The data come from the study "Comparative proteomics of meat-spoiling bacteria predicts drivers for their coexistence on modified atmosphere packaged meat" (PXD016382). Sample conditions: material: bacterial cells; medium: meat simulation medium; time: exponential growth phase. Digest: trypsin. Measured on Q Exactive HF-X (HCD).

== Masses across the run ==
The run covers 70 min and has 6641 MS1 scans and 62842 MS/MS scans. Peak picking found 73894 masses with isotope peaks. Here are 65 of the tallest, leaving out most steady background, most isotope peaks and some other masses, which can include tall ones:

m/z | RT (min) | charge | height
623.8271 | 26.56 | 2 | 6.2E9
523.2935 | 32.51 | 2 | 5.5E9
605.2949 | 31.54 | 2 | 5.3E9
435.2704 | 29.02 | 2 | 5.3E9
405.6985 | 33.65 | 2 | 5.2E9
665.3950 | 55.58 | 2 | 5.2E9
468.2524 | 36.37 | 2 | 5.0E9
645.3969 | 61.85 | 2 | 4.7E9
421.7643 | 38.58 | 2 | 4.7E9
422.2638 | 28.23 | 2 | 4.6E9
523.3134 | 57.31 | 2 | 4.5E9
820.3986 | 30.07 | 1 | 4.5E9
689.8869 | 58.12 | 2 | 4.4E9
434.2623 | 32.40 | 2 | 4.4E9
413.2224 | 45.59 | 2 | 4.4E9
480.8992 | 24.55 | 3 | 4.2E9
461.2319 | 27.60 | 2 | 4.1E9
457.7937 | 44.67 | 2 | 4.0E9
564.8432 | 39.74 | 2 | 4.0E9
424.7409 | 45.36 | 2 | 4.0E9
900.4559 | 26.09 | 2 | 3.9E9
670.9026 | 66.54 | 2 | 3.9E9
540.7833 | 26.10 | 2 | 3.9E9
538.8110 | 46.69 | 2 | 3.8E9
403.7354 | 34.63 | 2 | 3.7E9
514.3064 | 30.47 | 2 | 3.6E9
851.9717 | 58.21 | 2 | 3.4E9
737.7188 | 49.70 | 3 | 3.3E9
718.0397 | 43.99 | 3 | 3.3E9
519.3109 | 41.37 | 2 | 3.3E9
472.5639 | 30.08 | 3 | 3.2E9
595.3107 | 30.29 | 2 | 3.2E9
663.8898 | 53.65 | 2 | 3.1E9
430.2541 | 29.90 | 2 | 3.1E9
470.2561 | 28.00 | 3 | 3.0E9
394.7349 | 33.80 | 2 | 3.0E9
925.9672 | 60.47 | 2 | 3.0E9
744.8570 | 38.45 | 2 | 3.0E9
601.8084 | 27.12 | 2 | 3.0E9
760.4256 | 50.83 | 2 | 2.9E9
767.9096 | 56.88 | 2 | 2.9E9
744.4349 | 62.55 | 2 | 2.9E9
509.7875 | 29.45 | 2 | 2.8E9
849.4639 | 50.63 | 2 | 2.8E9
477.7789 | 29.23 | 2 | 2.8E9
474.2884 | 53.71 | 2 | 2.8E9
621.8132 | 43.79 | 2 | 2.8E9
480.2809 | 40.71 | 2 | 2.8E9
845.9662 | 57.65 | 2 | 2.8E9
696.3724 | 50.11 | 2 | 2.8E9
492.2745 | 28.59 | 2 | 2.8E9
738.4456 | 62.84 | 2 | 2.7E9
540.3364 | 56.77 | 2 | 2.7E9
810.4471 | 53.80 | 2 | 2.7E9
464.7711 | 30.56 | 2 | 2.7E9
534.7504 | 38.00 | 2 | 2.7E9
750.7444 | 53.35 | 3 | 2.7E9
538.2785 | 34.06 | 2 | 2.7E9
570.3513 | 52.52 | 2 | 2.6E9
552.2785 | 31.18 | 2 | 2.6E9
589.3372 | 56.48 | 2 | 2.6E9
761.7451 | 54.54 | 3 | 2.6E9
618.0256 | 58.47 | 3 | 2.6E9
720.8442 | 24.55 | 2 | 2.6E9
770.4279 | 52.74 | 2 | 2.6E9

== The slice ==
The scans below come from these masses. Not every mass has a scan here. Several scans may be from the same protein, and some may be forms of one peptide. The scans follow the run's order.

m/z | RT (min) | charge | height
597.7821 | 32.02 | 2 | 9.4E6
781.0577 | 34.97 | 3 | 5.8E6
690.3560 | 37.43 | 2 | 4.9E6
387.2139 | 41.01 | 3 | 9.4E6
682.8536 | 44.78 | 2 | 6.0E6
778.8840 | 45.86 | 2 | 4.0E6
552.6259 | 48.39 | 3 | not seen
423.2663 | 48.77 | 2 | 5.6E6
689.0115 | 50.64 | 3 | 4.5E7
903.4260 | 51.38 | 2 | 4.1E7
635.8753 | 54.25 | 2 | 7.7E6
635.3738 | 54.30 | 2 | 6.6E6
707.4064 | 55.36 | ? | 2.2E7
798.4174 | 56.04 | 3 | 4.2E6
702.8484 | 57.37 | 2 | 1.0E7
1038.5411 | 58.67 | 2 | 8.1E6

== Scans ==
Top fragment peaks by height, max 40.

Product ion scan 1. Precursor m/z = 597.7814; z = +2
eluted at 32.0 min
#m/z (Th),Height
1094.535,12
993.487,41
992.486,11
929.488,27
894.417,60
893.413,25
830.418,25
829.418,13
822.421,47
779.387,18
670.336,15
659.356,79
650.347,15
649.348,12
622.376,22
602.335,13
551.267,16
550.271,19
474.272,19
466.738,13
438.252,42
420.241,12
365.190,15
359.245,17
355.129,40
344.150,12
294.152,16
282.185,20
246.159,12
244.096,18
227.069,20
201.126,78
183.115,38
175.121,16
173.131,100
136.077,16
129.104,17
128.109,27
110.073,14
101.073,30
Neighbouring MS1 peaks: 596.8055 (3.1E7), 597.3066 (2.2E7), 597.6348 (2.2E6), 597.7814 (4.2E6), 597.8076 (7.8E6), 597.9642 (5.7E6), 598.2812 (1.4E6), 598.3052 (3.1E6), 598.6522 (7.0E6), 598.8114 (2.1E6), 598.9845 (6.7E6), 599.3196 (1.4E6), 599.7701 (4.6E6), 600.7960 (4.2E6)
Fragment assignments: 101.073 is imm(Q), 136.077 is imm(Y), 175.121 is y1, 227.069 is b2-H2O, 246.159 is y2, 355.129 is b3-H2O, 359.245 is y3, 466.738 is y8-H2O^2+, 474.272 is y4, 602.335 is y5, 659.356 is y6, 822.421 is y7
Leading candidate: EDQYGQDLAR, high
Likely also present: VTVDEVNAAM[+15.9949]K, 2+, precursor 596.81. Ions: 201.126 is b2, 294.152 is y2, 365.190 is y3, 550.271 is y5, 893.413 is y8, 992.486 is y9

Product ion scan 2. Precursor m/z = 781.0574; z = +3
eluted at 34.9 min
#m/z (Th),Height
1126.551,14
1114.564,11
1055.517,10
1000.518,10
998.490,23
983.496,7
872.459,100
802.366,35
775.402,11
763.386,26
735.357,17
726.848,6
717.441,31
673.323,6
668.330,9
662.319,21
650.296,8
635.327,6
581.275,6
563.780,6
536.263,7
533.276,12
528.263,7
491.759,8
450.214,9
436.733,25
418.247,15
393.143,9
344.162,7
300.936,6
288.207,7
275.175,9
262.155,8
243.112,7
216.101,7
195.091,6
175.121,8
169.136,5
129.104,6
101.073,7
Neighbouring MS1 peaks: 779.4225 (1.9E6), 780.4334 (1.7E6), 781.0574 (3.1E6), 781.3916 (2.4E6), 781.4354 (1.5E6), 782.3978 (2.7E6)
Fragment assignments: 101.073 is imm(Q), 175.121 is y1, 216.101 is internal TN, 243.112 is internal NQ, 262.155 is y2, 344.162 is internal TNQ, 418.247 is y4, 436.733 is y8^2+, 450.214 is b8^2+, 491.759 is y9-H2O^2+, 528.263 is b10^2+, 533.276 is y5, 563.780 is b11^2+, 662.319 is y6, 673.323 is b6, 726.848 is b14-NH3^2+, 735.357 is b14^2+, 775.402 is y7, 802.366 is b7, 872.459 is y8, 983.496 is y9-NH3, 998.490 is b9, 1000.518 is y9, 1055.517 is b10, 1114.564 is y10, 1126.551 is b11
Leading candidate: KAQDTEEPVGATNQPIEDGVSR, high

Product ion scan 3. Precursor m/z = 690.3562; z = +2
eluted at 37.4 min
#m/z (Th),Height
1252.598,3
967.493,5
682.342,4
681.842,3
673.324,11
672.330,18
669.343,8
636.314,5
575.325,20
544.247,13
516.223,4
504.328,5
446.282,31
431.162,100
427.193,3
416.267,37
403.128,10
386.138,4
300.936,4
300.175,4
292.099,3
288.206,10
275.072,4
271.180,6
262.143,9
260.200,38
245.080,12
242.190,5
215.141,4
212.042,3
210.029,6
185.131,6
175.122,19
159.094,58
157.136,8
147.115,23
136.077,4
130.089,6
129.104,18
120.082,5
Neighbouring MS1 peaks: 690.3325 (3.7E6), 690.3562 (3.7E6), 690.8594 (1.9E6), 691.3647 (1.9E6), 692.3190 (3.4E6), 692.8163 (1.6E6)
Fragment assignments: 130.089 is y1-NH3, 147.115 is y1, 157.136 is a2, 185.131 is b2, 262.143 is y2, 636.314 is y6
Leading candidate: ALTTEEVGAM[+15.9949]VDK, fairly high

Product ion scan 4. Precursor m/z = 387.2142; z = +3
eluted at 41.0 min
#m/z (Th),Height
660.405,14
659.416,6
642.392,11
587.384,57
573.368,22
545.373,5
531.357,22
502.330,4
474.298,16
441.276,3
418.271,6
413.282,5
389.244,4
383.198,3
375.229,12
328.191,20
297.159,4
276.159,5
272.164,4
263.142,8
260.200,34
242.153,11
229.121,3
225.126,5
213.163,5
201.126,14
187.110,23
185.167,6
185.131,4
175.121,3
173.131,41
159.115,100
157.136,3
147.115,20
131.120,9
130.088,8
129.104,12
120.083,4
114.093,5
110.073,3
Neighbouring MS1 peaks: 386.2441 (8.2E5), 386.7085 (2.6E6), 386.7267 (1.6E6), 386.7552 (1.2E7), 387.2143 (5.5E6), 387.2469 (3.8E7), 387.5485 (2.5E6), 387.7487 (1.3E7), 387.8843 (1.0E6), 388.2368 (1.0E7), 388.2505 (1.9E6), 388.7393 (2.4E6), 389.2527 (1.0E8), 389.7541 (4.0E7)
Fragment assignments: 110.073 is imm(H), 120.083 is imm(F), 129.104 is y1-H2O, 130.088 is y1-NH3, 147.115 is y1, 260.200 is y2
Leading candidate: VNLDHSFSIK, low; or DEAWRLIEK, very low

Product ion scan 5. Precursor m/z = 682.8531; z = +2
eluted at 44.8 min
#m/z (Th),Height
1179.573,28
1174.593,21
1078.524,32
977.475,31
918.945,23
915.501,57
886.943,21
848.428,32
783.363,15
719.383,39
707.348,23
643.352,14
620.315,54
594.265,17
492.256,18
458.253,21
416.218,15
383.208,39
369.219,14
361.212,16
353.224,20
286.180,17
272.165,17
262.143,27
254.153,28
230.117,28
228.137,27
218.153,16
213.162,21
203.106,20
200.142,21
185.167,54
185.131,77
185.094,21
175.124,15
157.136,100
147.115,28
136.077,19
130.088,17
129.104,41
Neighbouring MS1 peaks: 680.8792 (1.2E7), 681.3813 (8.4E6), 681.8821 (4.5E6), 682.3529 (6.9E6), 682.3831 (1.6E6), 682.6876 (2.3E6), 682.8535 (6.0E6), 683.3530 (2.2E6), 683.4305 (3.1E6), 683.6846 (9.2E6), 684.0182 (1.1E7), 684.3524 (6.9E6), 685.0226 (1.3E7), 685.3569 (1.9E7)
Fragment assignments: 129.104 is y1-H2O, 130.088 is y1-NH3, 147.115 is y1, 157.136 is a2, 185.094 is internal TT-H2O, 185.131 is b2, 203.106 is internal TT, 228.137 is internal VGA, 262.143 is y2, 286.180 is b3, 361.212 is y3, 369.219 is b4-H2O, 492.256 is y4, 620.315 is y6, 719.383 is y7, 848.428 is y8, 977.475 is y9, 1078.524 is y10, 1179.573 is y11
Leading candidate: ALTTEEVGAMVDK with an M+1 precursor, high

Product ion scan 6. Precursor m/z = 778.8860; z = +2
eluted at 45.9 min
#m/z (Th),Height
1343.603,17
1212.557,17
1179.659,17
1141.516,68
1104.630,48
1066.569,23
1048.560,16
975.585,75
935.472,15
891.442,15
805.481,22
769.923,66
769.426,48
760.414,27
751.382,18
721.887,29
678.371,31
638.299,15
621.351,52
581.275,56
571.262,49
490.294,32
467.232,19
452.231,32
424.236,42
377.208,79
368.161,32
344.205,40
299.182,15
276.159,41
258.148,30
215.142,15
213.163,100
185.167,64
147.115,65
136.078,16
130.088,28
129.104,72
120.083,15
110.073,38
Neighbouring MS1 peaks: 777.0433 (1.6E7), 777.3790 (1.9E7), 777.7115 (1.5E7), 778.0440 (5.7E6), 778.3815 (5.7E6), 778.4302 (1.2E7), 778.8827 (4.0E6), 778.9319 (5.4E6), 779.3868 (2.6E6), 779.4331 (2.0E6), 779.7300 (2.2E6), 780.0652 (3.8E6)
Fragment assignments: 129.104 is y1-H2O, 130.088 is y1-NH3, 136.078 is imm(Y), 147.115 is y1, 185.167 is a2, 213.163 is b2, 258.148 is y2-H2O, 276.159 is y2, 344.205 is b3, 571.262 is y9^2+, 1141.516 is y9, 1212.557 is y10, 1343.603 is y11
Leading candidate: IVMAPMC[+57.0215]QYSVEK with an M+1 precursor, fairly high

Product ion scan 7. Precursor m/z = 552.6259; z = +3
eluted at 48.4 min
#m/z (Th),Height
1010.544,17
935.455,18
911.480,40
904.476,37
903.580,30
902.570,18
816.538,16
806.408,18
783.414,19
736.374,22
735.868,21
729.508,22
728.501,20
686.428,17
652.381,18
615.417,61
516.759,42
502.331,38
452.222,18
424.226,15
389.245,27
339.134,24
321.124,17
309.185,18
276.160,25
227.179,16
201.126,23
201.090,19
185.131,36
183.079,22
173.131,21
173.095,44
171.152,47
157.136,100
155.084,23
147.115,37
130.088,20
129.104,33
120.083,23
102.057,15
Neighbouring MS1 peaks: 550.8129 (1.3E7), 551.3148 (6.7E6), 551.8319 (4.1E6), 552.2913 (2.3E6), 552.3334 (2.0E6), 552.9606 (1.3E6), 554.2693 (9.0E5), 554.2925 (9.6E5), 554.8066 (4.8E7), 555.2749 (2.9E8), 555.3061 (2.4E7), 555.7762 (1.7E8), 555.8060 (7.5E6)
Fragment assignments: 102.057 is imm(E), 129.104 is y1-H2O, 130.088 is y1-NH3, 147.115 is y1, 157.136 is a2, 185.131 is b2, 652.381 is y5, 735.868 is y13^2+, 736.374 is y13^2+ M+1, 783.414 is y6, 911.480 is y8, 1010.544 is y9
Leading candidate: ALTTEEVGAMVDKYK with an M+1 precursor, fairly high

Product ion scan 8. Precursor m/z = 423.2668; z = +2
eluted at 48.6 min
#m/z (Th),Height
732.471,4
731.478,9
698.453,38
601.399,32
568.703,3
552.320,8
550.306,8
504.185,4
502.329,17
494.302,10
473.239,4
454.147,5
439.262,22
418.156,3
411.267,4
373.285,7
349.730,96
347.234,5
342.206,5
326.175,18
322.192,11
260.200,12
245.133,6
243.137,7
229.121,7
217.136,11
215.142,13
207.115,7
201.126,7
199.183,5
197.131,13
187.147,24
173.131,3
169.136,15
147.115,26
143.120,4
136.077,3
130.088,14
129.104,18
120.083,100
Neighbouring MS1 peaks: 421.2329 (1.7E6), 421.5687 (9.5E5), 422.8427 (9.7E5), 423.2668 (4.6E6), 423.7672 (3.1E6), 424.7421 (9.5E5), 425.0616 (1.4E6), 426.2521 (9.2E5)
Fragment assignments: 120.083 is imm(F), 129.104 is y1-H2O, 130.088 is y1-NH3, 147.115 is y1, 169.136 is internal PV-CO, 197.131 is internal PV, 201.126 is internal VE-CO, 215.142 is internal EI-CO, 217.136 is a2, 229.121 is internal VE, 243.137 is internal EI, 245.133 is b2, 260.200 is y2, 326.175 is internal PVE, 342.206 is internal VEI, 349.730 is y6^2+, 373.285 is y3, 439.262 is internal PVEI, 502.329 is y4, 601.399 is y5, 698.453 is y6
Leading candidate: FPVEIIK, high

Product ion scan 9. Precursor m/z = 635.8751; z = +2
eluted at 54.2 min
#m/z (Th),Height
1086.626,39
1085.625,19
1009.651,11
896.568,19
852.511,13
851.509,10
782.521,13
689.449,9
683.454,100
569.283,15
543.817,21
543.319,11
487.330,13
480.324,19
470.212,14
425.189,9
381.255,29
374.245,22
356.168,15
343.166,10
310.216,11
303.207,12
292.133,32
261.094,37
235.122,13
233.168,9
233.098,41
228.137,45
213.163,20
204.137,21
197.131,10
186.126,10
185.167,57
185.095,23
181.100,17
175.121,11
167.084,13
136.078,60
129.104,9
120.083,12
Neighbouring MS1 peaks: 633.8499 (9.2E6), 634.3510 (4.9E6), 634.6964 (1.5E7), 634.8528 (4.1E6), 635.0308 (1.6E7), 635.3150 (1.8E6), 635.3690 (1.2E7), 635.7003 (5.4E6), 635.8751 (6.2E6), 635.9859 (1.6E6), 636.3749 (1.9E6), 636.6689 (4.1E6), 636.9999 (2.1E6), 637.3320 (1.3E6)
Fragment assignments: 129.104 is y1-H2O, 186.126 is y2-H2O, 204.137 is y2, 228.137 is internal AVG, 233.098 is a2, 261.094 is b2, 303.207 is y3, 310.216 is internal PVI, 356.168 is b3-H2O, 374.245 is y4, 381.255 is internal PVIA, 470.212 is b4-H2O, 480.324 is internal PVIAV, 487.330 is y5, 569.283 is b5-H2O, 683.454 is y7, 782.521 is y8, 896.568 is y9, 1009.651 is y10
Leading candidate: EMLNVPVIAVGK with an M+1 precursor, high

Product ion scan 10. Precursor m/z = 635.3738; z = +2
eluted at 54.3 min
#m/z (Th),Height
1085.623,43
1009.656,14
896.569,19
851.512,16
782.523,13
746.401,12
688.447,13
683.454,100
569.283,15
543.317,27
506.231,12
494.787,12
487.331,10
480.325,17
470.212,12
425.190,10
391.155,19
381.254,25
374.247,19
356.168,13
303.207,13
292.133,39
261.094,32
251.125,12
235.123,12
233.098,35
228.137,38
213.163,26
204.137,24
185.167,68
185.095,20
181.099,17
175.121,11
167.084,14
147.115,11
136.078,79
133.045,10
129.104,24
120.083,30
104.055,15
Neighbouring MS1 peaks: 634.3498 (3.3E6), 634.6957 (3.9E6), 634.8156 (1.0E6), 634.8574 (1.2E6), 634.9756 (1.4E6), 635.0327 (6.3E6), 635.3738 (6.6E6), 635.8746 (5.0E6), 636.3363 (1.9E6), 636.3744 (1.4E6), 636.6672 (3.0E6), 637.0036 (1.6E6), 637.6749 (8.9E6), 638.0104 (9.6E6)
Fragment assignments: 104.055 is imm(M), 129.104 is y1-H2O, 147.115 is y1, 204.137 is y2, 228.137 is internal AVG, 233.098 is a2, 261.094 is b2, 303.207 is y3, 356.168 is b3-H2O, 374.247 is y4, 381.254 is internal PVIA, 470.212 is b4-H2O, 480.325 is internal PVIAV, 487.331 is y5, 569.283 is b5-H2O, 683.454 is y7, 782.523 is y8, 896.569 is y9, 1009.656 is y10
Leading candidate: EMLNVPVIAVGK, high

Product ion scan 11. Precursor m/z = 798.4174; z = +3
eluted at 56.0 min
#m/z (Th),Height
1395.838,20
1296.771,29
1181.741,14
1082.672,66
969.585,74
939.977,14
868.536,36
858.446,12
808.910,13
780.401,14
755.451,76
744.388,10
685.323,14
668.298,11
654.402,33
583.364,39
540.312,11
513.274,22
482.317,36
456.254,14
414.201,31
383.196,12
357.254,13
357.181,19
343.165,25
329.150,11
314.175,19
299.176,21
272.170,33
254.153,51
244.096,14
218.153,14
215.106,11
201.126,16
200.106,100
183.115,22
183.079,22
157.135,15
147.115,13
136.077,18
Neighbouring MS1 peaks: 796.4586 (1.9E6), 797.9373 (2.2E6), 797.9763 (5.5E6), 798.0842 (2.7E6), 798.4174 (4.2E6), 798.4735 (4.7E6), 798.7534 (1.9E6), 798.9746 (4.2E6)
Fragment assignments: 136.077 is imm(Y), 147.115 is y1, 183.115 is b2-H2O, 201.126 is b2, 218.153 is y2, 254.153 is b3-H2O, 744.388 is y13^2+, 808.910 is y14^2+, 858.446 is y15^2+, 939.977 is y16^2+
Leading candidate: LSAIEYVENGYDIQHSLEIAK with an M+1 precursor, fairly high

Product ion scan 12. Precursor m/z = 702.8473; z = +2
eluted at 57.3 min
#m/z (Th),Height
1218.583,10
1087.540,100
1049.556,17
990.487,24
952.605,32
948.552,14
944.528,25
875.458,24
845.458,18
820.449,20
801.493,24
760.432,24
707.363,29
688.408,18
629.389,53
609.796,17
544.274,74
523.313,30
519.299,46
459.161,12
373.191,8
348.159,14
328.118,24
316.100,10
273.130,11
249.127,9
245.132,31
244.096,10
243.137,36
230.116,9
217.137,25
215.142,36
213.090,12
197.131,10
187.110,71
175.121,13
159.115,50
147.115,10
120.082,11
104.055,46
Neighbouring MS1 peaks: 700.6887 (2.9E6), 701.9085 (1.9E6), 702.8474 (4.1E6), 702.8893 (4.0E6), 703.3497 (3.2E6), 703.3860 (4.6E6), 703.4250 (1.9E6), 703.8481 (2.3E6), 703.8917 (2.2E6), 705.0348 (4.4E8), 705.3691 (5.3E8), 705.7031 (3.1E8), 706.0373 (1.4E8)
Fragment assignments: 104.055 is imm(M), 159.115 is a2, 175.121 is y1, 187.110 is b2, 213.090 is internal PD, 328.118 is internal PDD, 459.161 is internal MPDD, 544.274 is y9^2+, 609.796 is y10^2+, 629.389 is y5, 760.432 is y6, 875.458 is y7, 990.487 is y8, 1087.540 is y9, 1218.583 is y10
Leading candidate: SVMPDDMPLLMR, high
Likely also present: ELLTQLGMPFQK, 2+, precursor 702.89. Ions: 147.115 is y1, 243.137 is b2, 519.299 is y4, 707.363 is y6, 820.449 is y7, 1049.556 is y9

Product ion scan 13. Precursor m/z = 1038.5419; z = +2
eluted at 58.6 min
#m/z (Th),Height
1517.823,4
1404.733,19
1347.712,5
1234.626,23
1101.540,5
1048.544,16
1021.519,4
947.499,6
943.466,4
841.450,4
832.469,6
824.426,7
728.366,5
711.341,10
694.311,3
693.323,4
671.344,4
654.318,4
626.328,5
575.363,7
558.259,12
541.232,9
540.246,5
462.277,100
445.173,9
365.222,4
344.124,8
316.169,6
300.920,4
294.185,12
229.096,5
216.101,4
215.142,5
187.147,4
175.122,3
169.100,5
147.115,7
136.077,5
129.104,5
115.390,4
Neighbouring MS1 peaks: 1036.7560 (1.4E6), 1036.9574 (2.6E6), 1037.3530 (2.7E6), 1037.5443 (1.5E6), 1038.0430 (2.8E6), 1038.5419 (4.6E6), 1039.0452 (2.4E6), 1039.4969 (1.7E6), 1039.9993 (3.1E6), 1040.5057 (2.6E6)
Fragment assignments: 129.104 is y1-H2O, 147.115 is y1, 169.100 is internal PA, 187.147 is a2, 215.142 is b2, 216.101 is internal TN, 229.096 is internal NN, 294.185 is y2, 316.169 is internal PAF, 344.124 is internal NND, 365.222 is y3, 445.173 is internal TNND, 462.277 is y4, 540.246 is b5-H2O, 541.232 is b5-NH3, 558.259 is b5, 575.363 is y5, 654.318 is b6-NH3, 671.344 is b6, 711.341 is b7-NH3, 728.366 is b7, 824.426 is b8-NH3, 832.469 is y7, 841.450 is b8, 947.499 is y8, 1048.544 is y9, 1234.626 is y10, 1347.712 is y11, 1404.733 is y12, 1517.823 is y13
Leading candidate: ITNNDLGLWTDEQIPAFK with an M+1 precursor, high

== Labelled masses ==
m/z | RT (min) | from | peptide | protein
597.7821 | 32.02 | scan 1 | EDQYGQDLAR | NADH:flavin oxidoreductase/NADH oxidase (A0AAW9K340)
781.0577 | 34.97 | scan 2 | KAQDTEEPVGATNQPIEDGVSR | NADH:flavin oxidoreductase/NADH oxidase (A0AAW9K340)
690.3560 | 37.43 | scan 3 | ALTTEEVGAM[+15.9949]VDK | NADH:flavin oxidoreductase/NADH oxidase (A0AAW9K340)
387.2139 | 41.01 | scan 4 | VNLDHSFSIK (uncertain) | NADH:flavin oxidoreductase/NADH oxidase (A0AAW9K340), if the peptide is right
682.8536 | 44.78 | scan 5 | ALTTEEVGAMVDK with an M+1 precursor | NADH:flavin oxidoreductase/NADH oxidase (A0AAW9K340)
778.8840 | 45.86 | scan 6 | IVMAPMC[+57.0215]QYSVEK with an M+1 precursor | NADH:flavin oxidoreductase/NADH oxidase (A0AAW9K340)
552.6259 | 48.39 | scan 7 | ALTTEEVGAMVDKYK with an M+1 precursor | NADH:flavin oxidoreductase/NADH oxidase (A0AAW9K340)
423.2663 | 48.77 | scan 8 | FPVEIIK | NADH:flavin oxidoreductase/NADH oxidase (A0AAW9K340)
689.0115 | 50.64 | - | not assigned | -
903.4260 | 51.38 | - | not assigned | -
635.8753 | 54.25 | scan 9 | EMLNVPVIAVGK with an M+1 precursor | NADH:flavin oxidoreductase/NADH oxidase (A0AAW9K340)
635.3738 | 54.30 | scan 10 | EMLNVPVIAVGK | NADH:flavin oxidoreductase/NADH oxidase (A0AAW9K340)
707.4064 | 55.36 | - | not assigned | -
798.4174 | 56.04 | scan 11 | LSAIEYVENGYDIQHSLEIAK with an M+1 precursor | NADH:flavin oxidoreductase/NADH oxidase (A0AAW9K340)
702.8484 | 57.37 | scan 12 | SVMPDDMPLLMR | NADH:flavin oxidoreductase/NADH oxidase (A0AAW9K340)
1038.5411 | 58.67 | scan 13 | ITNNDLGLWTDEQIPAFK with an M+1 precursor | NADH:flavin oxidoreductase/NADH oxidase (A0AAW9K340)

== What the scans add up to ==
- Scans 1, 2, 3, 5, 6, 7, 8, 9, 10, 11, 12 and 13: 10 peptides of NADH:flavin oxidoreductase/NADH oxidase (RAK27_05740, A0AAW9K340). These scans cover residues 19-31, 68-85, 108-129, 135-149, 185-201, 205-237 and 278-289 of its 343 residues. Scan 4 may belong here too.